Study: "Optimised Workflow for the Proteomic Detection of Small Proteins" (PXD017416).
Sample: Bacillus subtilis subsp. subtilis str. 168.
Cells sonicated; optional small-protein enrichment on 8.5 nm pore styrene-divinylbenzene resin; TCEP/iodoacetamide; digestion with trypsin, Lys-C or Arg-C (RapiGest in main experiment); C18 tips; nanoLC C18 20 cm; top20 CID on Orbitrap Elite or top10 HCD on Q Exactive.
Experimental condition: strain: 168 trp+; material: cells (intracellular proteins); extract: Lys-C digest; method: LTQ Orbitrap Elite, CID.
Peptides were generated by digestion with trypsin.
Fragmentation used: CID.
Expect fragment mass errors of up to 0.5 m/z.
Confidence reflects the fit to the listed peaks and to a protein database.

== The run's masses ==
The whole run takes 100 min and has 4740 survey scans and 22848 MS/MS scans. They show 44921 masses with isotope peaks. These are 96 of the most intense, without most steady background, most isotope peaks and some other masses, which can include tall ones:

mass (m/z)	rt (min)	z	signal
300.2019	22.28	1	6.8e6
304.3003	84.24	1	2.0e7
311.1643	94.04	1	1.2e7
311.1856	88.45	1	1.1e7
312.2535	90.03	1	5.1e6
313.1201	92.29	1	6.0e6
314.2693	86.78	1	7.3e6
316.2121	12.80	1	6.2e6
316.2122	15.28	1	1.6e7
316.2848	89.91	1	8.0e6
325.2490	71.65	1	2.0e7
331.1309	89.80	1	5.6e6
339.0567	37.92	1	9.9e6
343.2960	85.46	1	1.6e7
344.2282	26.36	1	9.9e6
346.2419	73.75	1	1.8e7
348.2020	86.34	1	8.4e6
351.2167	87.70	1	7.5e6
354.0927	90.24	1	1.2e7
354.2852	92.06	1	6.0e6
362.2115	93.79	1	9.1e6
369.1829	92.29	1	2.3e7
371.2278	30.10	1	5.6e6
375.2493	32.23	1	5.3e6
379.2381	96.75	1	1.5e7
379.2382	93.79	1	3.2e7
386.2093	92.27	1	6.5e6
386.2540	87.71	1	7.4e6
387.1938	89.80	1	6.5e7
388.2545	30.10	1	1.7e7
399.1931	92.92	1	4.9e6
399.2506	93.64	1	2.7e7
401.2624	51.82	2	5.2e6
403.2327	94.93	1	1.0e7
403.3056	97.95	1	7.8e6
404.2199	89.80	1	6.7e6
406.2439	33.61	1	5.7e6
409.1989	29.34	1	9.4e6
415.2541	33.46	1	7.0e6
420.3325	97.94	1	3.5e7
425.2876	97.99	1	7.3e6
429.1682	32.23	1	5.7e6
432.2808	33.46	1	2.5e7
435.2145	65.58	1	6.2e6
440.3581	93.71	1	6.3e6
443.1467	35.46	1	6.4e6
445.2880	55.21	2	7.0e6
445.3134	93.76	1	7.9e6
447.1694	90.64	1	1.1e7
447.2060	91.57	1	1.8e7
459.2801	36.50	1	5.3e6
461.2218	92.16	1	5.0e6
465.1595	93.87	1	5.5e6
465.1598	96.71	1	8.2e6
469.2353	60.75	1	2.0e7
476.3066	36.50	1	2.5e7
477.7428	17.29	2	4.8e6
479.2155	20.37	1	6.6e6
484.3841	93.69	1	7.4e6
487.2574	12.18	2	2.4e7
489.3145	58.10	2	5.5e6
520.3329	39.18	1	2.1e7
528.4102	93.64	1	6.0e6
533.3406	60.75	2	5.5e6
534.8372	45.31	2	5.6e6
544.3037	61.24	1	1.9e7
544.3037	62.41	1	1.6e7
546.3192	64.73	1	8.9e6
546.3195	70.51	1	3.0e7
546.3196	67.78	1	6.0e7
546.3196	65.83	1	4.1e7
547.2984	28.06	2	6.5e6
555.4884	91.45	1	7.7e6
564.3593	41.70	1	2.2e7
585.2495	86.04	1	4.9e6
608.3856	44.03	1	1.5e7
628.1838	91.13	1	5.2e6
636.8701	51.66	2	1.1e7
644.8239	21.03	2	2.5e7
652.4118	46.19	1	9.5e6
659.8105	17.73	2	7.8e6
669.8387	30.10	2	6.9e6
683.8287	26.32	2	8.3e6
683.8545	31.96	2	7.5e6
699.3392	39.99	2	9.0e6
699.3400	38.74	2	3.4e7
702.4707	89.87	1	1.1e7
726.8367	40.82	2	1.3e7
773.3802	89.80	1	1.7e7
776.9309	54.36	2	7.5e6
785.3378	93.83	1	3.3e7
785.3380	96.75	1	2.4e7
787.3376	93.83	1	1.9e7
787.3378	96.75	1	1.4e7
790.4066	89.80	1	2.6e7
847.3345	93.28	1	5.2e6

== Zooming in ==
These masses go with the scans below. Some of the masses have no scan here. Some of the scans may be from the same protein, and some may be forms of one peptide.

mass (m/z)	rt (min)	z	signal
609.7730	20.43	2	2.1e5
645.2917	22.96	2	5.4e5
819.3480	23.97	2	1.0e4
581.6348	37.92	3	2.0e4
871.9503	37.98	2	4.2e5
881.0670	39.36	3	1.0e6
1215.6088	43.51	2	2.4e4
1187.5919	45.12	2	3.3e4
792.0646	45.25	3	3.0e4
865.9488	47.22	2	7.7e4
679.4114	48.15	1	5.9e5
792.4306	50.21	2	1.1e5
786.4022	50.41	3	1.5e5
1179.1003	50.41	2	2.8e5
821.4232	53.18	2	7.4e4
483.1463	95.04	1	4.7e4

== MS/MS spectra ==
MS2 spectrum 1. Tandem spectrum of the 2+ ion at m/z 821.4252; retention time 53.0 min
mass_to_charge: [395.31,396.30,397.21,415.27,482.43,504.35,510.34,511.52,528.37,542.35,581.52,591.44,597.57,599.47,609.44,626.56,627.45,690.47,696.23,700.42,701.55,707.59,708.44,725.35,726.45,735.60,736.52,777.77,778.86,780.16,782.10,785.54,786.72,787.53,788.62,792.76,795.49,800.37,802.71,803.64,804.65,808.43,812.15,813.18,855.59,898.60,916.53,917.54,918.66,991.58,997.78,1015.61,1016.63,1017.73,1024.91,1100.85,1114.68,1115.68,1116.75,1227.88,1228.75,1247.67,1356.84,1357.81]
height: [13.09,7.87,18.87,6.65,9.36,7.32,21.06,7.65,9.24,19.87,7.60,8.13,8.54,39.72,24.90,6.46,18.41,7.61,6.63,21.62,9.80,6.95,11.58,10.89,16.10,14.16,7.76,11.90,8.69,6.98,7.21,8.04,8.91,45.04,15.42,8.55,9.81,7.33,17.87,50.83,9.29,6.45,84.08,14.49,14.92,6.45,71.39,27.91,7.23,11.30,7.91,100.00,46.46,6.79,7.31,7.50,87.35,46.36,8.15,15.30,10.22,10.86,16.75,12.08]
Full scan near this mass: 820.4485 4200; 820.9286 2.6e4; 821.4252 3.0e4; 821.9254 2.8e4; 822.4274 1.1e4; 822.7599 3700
Interpretation: Q[Deamidated]GVEIVVESTGFFTK
Confidence in the match: high, 98%
Other possibilities: n/a
Fragment matches: y3+ at 395.31, b4-H2O+ at 397.21, b4+ at 415.27, b5-H2O+ at 510.34, b5-H2O+ iso1 at 511.52, b5+ at 528.37, y4+ at 542.35, y5-H2O+ at 581.52, y5+ at 599.47, b6-H2O+ at 609.44, b6+ at 627.45, y6+ at 700.42, y6+ iso1 at 701.55, b7-H2O+ at 708.44, b7+ at 726.45, y7+ at 787.53, y7+ iso1 at 788.62, precursor-H2O++ at 812.15, b8+ at 855.59, y8-H2O+ at 898.60, y8+ at 916.53, y8+ iso1 at 917.54, y9+ at 1015.61, y9+ iso1 at 1016.63, y10+ at 1114.68, y10+ iso1 at 1115.68, y11+ at 1227.88, y11+ iso1 at 1228.75, b12+ at 1247.67, y12+ at 1356.84, y12+ iso1 at 1357.81

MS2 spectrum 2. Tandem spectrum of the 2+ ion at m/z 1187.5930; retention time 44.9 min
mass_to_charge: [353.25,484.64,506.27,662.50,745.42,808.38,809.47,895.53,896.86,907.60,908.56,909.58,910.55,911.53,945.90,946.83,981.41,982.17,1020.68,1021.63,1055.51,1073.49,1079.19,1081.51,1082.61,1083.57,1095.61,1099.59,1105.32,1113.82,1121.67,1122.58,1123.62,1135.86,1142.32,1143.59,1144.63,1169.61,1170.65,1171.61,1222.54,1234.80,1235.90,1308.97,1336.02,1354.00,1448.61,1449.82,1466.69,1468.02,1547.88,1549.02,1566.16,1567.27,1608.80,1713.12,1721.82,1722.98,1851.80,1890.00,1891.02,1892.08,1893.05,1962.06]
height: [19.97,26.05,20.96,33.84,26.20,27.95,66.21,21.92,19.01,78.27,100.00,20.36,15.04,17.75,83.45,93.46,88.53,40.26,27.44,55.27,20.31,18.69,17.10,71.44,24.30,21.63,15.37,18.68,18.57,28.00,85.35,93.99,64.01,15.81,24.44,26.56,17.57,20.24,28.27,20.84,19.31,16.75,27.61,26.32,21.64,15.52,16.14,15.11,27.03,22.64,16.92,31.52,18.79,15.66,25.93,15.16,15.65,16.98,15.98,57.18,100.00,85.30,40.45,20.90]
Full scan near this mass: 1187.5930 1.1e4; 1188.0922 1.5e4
Interpretation: VIISAPANEEDITIVM[Oxidation]GVN[Deamidated]EDK
Confidence in the match: fairly high, 95%
Other possibilities: n/a
Fragment matches: b5+ at 484.64, y4+ at 506.27, y6+ at 662.50, y7+ at 809.47, b9+ at 895.53, y8+ at 908.56, y8+ iso1 at 909.58, y17++ at 945.90, y18++ at 981.41, y9+ at 1021.63, y20++ at 1081.51, b11-H2O+ at 1121.67, y10+ at 1122.58, y10+ iso1 at 1123.62, b12-H2O+ at 1234.80, y11+ at 1235.90, b15-H2O+ at 1547.88, y14+ at 1608.80, b16+ at 1713.12, y17+ at 1891.02, y17+ iso1 at 1892.08, y18+ at 1962.06

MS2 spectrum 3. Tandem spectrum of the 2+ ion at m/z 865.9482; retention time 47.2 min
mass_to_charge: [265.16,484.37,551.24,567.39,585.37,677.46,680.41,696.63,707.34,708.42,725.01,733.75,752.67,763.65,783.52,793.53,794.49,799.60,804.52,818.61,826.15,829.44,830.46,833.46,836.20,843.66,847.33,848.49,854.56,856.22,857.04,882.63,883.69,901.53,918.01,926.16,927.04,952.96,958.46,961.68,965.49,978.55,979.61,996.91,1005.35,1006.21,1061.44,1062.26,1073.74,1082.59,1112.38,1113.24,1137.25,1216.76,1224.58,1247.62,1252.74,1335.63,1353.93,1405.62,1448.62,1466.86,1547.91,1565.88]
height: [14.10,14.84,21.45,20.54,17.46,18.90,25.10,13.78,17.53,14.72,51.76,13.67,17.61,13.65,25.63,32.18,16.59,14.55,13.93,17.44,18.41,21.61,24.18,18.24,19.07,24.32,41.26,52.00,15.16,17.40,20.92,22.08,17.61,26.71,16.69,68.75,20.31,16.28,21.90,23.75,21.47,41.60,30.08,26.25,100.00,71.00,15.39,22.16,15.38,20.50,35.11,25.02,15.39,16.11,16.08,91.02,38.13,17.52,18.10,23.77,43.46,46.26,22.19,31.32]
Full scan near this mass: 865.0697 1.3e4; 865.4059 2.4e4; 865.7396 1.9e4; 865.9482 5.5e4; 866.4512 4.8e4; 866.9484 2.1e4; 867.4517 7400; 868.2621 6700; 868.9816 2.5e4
Against scan 2, the neutral mass is about 643.29 Da lighter. The peaks in common include that scan's b5+. Moved by the same mass: that scan's y8+ to 265.16 (y2+ here), y14+ to 965.49 (y8+ here), y17+ to 1247.62 (y11+ here).
Interpretation: VIISAPANEEDITIVM[Oxidation]
Confidence in the match: high, 99%
Other possibilities: n/a
Fragment matches: y2+ at 265.16, b5+ at 484.37, y6+ at 707.34, precursor-H2O++ at 857.04, y8+ at 965.49, y11+ at 1247.62, b12+ at 1252.74, b13-H2O+ at 1335.63, y13+ at 1405.62, b14+ at 1466.86, b15-H2O+ at 1547.91, b15+ at 1565.88

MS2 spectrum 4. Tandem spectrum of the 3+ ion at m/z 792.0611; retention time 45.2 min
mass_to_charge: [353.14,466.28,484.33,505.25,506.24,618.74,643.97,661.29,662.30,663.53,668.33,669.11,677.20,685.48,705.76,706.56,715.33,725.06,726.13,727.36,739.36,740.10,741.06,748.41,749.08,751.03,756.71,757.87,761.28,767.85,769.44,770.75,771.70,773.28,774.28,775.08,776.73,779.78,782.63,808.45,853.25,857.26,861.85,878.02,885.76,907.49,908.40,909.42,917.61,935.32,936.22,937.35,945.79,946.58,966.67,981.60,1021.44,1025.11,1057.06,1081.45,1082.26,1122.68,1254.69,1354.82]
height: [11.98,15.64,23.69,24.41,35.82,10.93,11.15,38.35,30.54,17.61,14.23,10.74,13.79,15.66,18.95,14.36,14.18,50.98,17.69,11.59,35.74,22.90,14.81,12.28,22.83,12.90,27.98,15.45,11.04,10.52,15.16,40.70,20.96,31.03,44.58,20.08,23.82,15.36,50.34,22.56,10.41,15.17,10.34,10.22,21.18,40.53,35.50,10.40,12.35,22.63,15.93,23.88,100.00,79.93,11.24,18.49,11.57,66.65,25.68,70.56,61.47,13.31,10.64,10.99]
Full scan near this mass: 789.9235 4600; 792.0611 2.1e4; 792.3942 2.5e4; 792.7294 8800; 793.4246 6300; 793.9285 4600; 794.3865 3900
Interpretation: VIISAPANEEDITIVM[Oxidation]GVN[Deamidated]EDK
Confidence in the match: very low, 25%
Other possibilities: VIISAPAN[Deamidated]EEDITIVM[Oxidation]GVNEDK - very low, 5%
The peaks do not settle the modification site.
Fragment matches, assuming the first: b5-H2O+ at 466.28, b5+ at 484.33, y4+ at 506.24, b13-H2O++ at 668.33, b14-H2O++ at 725.06, b8-H2O+ at 748.41, b16++ at 857.26, y15++ at 861.85, b17++ at 885.76, b18++ at 935.32, y17++ at 945.79, y18++ at 981.60, y9+ at 1021.44, y19++ at 1025.11, b20++ at 1057.06, y20++ at 1081.45, y10+ at 1122.68

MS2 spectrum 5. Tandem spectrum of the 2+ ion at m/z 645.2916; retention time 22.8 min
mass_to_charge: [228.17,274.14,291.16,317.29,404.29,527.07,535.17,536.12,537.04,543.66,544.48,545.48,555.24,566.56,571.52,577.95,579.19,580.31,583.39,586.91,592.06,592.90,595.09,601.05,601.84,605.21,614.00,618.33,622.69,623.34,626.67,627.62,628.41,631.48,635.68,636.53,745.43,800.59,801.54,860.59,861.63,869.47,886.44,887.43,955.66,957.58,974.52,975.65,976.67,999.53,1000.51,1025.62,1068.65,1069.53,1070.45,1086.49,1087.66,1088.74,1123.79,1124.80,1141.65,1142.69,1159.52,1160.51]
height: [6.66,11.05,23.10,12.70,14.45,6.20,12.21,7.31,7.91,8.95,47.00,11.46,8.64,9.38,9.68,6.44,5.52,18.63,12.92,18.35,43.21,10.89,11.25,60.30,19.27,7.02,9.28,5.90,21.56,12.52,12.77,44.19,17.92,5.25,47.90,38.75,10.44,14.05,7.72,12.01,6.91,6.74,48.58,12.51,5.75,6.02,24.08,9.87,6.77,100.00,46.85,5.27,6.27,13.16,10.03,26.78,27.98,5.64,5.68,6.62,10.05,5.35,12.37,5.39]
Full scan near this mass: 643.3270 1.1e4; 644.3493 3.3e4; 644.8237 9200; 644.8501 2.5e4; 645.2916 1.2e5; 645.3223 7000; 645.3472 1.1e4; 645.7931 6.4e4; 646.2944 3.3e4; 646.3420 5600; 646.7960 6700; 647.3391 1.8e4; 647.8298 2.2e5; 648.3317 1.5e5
Interpretation: YDAANHDVISNA
Confidence in the match: high, 99%
Other possibilities: n/a
Fragment matches: y3-NH3+ at 274.14, y3+ at 291.16, y4+ at 404.29, b5+ at 535.17, b11++ at 601.05, y6+ at 618.33, b8+ at 886.44, b8+ iso1 at 887.43, b9+ at 999.53, b9+ iso1 at 1000.51, b10-H2O+ at 1068.65, b10-NH3+ at 1069.53, b10-NH3+ iso1 at 1070.45, b10+ at 1086.49

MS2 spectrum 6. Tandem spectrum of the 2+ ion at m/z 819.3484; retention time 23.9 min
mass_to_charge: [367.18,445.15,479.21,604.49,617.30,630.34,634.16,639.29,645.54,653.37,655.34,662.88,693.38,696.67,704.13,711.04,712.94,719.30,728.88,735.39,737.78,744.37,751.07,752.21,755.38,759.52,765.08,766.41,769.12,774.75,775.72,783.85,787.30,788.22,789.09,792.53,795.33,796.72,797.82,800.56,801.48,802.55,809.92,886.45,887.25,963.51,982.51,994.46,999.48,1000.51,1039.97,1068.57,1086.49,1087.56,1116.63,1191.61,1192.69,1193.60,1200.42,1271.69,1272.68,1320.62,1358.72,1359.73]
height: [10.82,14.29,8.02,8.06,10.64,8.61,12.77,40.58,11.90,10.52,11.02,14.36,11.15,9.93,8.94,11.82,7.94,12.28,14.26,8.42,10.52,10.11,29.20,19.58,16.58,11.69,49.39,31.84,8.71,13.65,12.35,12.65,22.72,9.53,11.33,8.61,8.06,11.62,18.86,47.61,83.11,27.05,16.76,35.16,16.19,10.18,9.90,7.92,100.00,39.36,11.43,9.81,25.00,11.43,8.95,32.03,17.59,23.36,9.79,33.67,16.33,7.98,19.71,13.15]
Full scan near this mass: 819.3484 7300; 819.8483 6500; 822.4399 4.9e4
Against scan 5, this peptide measures about 348.11 Da heavier. Shared peaks include scan 5's b8+, b9+ and b10+. Shifted by that mass: scan 5's y3+ to 639.29 (y6+ here).
Interpretation: YDAANHDVISNASC[Carbamidomethyl]T
Confidence in the match: high, 99%
Other possibilities: n/a
Fragment matches: y3+ at 367.18, y6+ at 639.29, b6-NH3+ at 655.34, b7+ at 787.30, b7+ iso1 at 788.22, b8+ at 886.45, b8+ iso1 at 887.25, b9-NH3+ at 982.51, b9+ at 999.48, b9+ iso1 at 1000.51, b10-H2O+ at 1068.57, b10+ at 1086.49, b10+ iso1 at 1087.56, b12+ at 1271.69, b12+ iso1 at 1272.68, b13+ at 1358.72

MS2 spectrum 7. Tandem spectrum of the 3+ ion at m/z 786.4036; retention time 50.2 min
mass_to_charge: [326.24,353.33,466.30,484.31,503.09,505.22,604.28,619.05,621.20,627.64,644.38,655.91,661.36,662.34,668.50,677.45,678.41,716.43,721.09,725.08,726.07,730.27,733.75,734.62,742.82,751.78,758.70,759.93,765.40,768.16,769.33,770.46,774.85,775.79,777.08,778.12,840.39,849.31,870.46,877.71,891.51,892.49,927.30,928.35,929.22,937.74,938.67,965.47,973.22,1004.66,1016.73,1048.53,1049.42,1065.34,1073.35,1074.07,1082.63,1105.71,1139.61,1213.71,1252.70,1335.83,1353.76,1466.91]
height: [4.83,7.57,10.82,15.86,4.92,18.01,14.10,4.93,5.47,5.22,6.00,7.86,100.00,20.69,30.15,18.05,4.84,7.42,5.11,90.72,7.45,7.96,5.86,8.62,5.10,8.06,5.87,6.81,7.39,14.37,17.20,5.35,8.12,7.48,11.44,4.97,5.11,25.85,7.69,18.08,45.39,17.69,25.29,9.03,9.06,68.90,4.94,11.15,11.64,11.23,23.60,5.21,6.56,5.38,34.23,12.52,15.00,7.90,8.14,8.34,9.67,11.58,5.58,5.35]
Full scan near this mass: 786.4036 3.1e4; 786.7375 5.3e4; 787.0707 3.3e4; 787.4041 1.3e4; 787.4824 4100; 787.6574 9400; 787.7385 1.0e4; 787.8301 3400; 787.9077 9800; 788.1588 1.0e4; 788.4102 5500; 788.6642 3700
Compared with scan 2, this peptide measures about 16.98 Da lighter. The peaks in common include scan 2's b5+. Moved by the same mass, divided by the ion's charge: that scan's y8+ to 891.51, y9+ to 1004.66, y10+ to 1105.71, y17++ to 937.74, y18++ to 973.22.
Interpretation: VIISAPANEEDITIVMGVNEDK
Confidence in the match: high, 99%
Other possibilities: n/a
Fragment matches: b3+ at 326.24, b5-H2O+ at 466.30, b5+ at 484.31, y4+ at 505.22, y5+ at 604.28, y6-NH3+ at 644.38, y6+ at 661.36, y6+ iso1 at 662.34, b13-H2O++ at 668.50, b13++ at 677.45, b14-H2O++ at 725.08, b16++ at 849.31, b17++ at 877.71, y8+ at 891.51, y8+ iso1 at 892.49, b18++ at 927.30, y17++ at 937.74, y18++ at 973.22, y9+ at 1004.66, y19++ at 1016.73, b20++ at 1048.53, y20++ at 1073.35, y10+ at 1105.71, b11+ at 1139.61, b12+ at 1252.70, b13+ at 1353.76, b14+ at 1466.91

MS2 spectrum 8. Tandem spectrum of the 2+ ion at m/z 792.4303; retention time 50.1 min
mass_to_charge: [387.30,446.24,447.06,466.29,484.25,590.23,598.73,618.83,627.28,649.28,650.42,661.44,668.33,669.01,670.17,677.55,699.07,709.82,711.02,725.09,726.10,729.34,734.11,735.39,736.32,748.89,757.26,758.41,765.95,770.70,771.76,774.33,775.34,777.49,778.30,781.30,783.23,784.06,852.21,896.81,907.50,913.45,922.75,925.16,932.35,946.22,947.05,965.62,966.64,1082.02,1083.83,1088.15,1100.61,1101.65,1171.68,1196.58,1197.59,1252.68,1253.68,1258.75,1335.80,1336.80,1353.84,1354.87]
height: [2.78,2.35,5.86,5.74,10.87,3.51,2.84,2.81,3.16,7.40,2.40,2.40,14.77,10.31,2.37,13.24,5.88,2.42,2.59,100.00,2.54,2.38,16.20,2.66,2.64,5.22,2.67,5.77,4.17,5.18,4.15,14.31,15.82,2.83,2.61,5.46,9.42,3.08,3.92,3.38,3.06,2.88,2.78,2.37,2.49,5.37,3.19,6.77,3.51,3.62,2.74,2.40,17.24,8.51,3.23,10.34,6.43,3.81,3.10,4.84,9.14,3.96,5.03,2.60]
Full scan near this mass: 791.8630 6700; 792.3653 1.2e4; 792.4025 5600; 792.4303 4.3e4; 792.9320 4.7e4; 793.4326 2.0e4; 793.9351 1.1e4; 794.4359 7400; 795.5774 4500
Against scan 3, the neutral mass is about 147.04 Da lighter. Recurring here: that scan's b5+ and b12+. Moved by the same mass: that scan's y11+ to 1100.61 (y10+ here), y13+ to 1258.75 (y12+ here).
Interpretation: VIISAPANEEDITIV
Confidence in the match: high, 99%
Other possibilities: n/a
Fragment matches: b5-H2O+ at 466.29, b5+ at 484.25, precursor-H2O++ at 783.23, y10+ at 1100.61, y10+ iso1 at 1101.65, y11+ at 1171.68, b12+ at 1252.68, b12+ iso1 at 1253.68, y12+ at 1258.75, b13-H2O+ at 1335.80

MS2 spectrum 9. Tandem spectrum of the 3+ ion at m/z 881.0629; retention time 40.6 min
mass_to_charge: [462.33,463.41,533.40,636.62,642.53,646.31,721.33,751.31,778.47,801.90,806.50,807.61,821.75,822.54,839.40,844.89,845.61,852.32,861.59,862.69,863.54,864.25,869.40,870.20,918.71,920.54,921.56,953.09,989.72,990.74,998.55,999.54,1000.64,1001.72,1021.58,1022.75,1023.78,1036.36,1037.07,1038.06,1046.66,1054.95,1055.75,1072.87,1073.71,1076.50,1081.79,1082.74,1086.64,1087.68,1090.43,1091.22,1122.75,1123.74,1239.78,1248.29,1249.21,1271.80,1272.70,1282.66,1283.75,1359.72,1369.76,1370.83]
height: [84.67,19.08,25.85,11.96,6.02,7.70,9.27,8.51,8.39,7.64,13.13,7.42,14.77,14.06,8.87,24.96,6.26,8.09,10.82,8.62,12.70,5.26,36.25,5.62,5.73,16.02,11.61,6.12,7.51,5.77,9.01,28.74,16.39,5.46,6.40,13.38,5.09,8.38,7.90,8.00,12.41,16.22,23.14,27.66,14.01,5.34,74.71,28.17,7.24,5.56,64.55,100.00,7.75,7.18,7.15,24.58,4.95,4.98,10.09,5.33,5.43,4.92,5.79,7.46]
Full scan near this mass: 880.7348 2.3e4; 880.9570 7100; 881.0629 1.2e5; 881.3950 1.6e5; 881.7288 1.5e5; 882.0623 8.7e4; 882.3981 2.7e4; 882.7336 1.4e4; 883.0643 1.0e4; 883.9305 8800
Interpretation: YDAANHDVISN[Deamidated]ASC[Carbamidomethyl]TTNC[Carbamidomethyl]LAPFAK
Confidence in the match: low, 60%
Other possibilities: YDAAN[Deamidated]HDVISNASC[Carbamidomethyl]TTNC[Carbamidomethyl]LAPFAK - very low, 20%; YDAANHDVISNASC[Carbamidomethyl]TTN[Deamidated]C[Carbamidomethyl]LAPFAK - very low, 10%
The peaks do not settle the modification site.
Fragment matches, assuming the first: y4+ at 462.33, y4+ iso1 at 463.41, y5+ at 533.40, y6+ at 646.31, y13++ at 721.33, y14++ at 778.47, b15-H2O++ at 801.90, y7+ at 806.50, y7+ iso1 at 807.61, b16++ at 861.59, b8-NH3+ at 869.40, y8+ at 920.54, y8+ iso1 at 921.56, b18++ at 998.55, b9+ at 999.54, b9+ iso1 at 1000.64, y9+ at 1021.58, b19++ at 1054.95, b20-H2O++ at 1081.79, b10+ at 1086.64, b10+ iso1 at 1087.68, b20++ at 1090.43, y10+ at 1122.75, b23++ at 1248.29, b12+ at 1272.70, y11+ at 1282.66, b13+ at 1359.72, y12+ at 1369.76

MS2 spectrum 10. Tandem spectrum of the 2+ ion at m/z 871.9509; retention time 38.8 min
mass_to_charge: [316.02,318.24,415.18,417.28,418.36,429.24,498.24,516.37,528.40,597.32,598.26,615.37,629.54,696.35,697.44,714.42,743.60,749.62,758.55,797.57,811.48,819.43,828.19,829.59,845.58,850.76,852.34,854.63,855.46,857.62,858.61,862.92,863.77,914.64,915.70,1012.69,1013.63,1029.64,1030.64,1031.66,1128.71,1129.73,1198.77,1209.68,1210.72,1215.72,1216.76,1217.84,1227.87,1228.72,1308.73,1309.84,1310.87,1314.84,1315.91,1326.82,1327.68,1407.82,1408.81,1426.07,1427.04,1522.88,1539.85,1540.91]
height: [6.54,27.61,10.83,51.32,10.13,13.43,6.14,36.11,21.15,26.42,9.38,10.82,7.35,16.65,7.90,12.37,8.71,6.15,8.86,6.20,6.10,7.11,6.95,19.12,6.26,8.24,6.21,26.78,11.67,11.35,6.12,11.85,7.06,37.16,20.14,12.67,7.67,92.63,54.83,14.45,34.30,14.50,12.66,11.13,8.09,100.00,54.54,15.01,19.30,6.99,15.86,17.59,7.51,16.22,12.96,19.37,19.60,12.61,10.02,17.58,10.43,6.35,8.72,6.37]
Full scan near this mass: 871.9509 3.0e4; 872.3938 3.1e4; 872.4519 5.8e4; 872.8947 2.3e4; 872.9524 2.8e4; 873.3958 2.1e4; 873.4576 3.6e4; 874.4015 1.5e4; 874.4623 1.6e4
Interpretation: LDAEVSVDGNNLVVNGK
Confidence in the match: high, 99%
Other possibilities: n/a
Fragment matches: y3+ at 318.24, y4+ at 417.28, y4+ iso1 at 418.36, b4+ at 429.24, y5+ at 516.37, b5+ at 528.40, b6-H2O+ at 597.32, b6-H2O+ iso1 at 598.26, b6+ at 615.37, y6+ at 629.54, b7+ at 714.42, y7+ at 743.60, b8-H2O+ at 811.48, b8+ at 829.59, y8+ at 857.62, precursor-H2O++ at 862.92, y9+ at 914.64, y9+ iso1 at 915.70, y10-NH3+ at 1012.69, y10-NH3+ iso1 at 1013.63, y10+ at 1029.64, y10+ iso1 at 1030.64, y11+ at 1128.71, y11+ iso1 at 1129.73, y12-NH3+ at 1198.77, b12-H2O+ at 1209.68, y12+ at 1215.72, y12+ iso1 at 1216.76, b13-H2O+ at 1308.73, b13-NH3+ at 1309.84, b13-NH3+ iso1 at 1310.87, y13+ at 1314.84, y13+ iso1 at 1315.91, b13+ at 1326.82, b13+ iso1 at 1327.68, b14-H2O+ at 1407.82, b15-NH3+ at 1522.88, b15+ at 1539.85, b15+ iso1 at 1540.91

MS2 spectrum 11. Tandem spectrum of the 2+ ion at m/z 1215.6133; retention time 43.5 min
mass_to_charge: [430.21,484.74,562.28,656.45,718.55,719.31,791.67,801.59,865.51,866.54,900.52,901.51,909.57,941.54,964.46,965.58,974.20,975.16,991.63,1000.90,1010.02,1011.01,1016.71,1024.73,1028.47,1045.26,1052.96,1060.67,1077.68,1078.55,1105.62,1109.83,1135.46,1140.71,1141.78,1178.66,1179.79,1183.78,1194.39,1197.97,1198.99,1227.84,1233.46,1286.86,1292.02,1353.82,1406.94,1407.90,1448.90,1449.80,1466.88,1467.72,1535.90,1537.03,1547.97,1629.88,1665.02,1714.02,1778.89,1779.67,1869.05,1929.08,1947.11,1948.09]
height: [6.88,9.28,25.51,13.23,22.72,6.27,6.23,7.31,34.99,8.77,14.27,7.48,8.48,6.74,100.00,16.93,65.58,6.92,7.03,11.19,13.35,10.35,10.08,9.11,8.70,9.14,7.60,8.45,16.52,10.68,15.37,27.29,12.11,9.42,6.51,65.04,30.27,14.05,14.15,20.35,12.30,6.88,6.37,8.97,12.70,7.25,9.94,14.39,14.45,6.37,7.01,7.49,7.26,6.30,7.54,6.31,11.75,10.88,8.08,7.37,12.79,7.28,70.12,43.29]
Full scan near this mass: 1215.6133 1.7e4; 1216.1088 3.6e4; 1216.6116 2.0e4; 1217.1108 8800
Interpretation: VIISAPANEEDITIVM[Oxidation]GVNE[Carbamidomethyl]DK
Confidence in the match: low, 40%
Other possibilities: VIISAPANEEDITIVM[Oxidation]GVNED[Carbamidomethyl]K - very low, 35%
The peaks do not settle the modification site.
Fragment matches, assuming the first: y3-H2O+ at 430.21, b5+ at 484.74, y4+ at 562.28, y6+ at 718.55, y7+ at 865.51, y7+ iso1 at 866.54, y8+ at 964.46, y8+ iso1 at 965.58, y17++ at 974.20, b10+ at 1024.73, y9-NH3+ at 1060.67, y9+ at 1077.68, y9+ iso1 at 1078.55, y20++ at 1109.83, y10+ at 1178.66, y10+ iso1 at 1179.79, y11+ at 1292.02, b13+ at 1353.82, y12+ at 1406.94, b14-H2O+ at 1448.90, b14+ at 1466.88, b14+ iso1 at 1467.72, y13+ at 1535.90, y13+ iso1 at 1537.03, b15-H2O+ at 1547.97, y14+ at 1665.02, y15+ at 1778.89, b18+ at 1869.05, y17-H2O+ at 1929.08, y17+ at 1947.11, y17+ iso1 at 1948.09

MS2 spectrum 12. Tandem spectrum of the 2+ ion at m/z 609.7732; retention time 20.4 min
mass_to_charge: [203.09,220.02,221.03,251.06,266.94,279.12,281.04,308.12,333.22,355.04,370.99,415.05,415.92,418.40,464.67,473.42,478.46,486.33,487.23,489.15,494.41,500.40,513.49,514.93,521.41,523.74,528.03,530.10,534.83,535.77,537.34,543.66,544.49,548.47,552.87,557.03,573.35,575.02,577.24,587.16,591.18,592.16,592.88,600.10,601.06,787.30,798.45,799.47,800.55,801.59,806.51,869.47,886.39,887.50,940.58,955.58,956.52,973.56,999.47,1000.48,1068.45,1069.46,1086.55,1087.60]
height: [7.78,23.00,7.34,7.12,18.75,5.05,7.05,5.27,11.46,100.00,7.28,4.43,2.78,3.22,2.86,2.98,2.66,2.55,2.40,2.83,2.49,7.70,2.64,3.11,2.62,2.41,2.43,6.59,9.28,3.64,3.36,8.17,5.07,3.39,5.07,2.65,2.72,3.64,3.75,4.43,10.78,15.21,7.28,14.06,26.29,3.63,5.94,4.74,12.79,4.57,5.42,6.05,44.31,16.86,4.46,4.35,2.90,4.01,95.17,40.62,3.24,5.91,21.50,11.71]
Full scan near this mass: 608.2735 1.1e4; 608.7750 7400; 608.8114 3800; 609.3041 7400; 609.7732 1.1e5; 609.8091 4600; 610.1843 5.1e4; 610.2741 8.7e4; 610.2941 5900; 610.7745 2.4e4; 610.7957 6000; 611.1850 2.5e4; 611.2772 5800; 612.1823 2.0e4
Against scan 5, this peptide measures about 71.04 Da lighter. The peaks in common include scan 5's b8+, b9+ and b10+. Moved by the same mass: that scan's y3+ to 220.02 (y2+ here), y4+ to 333.22 (y3+ here).
Interpretation: YDAANHDVISN
Confidence in the match: high, 99%
Other possibilities: n/a
Fragment matches: y2-NH3+ at 203.09, y2+ at 220.02, a2+ at 251.06, b2+ at 279.12, y3+ at 333.22, b10-H2O++ at 534.83, precursor-H2O++ at 601.06, b7+ at 787.30, y7+ at 798.45, y8+ at 869.47, b8+ at 886.39, b8+ iso1 at 887.50, y9+ at 940.58, b9+ at 999.47, b9+ iso1 at 1000.48, b10-H2O+ at 1068.45, b10-NH3+ at 1069.46, b10+ at 1086.55, b10+ iso1 at 1087.60

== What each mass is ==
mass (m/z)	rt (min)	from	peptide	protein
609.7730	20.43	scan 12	YDAANHDVISN	gapA
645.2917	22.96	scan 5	YDAANHDVISNA	gapA
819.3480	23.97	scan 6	YDAANHDVISNASC[Carbamidomethyl]T	gapA
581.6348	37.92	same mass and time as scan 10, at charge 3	LDAEVSVDGNNLVVNGK	gapA
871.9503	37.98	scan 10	LDAEVSVDGNNLVVNGK	gapA
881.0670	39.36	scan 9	YDAANHDVISN[Deamidated]ASC[Carbamidomethyl]TTNC[Carbamidomethyl]LAPFAK (site uncertain)	gapA
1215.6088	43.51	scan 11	VIISAPANEEDITIVM[Oxidation]GVNE[Carbamidomethyl]DK (only a guess)	gapA, if the peptide is right
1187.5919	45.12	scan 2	VIISAPANEEDITIVM[Oxidation]GVN[Deamidated]EDK	gapA
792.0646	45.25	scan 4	VIISAPANEEDITIVM[Oxidation]GVN[Deamidated]EDK (only a guess)	gapA, if the peptide is right
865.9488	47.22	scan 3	VIISAPANEEDITIVM[Oxidation]	gapA
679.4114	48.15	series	likely an ethoxylated polymer, one of a series 44.026 Da apart in neutral mass	-
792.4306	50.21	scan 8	VIISAPANEEDITIV	gapA
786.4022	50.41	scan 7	VIISAPANEEDITIVMGVNEDK	gapA
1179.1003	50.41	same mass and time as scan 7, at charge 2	VIISAPANEEDITIVMGVNEDK	gapA
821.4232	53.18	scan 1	Q[Deamidated]GVEIVVESTGFFTK	gapA
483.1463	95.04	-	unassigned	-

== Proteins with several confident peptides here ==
- Scans 1, 2, 3, 5, 6, 7, 8, 9, 10 and 12: 9 peptides of Glyceraldehyde-3-phosphate dehydrogenase 1 (gapA, P09124). These scans cover residues 54-70, 88-102 and 117-162 of its 335 residues. Scans 4 and 11 may belong here too.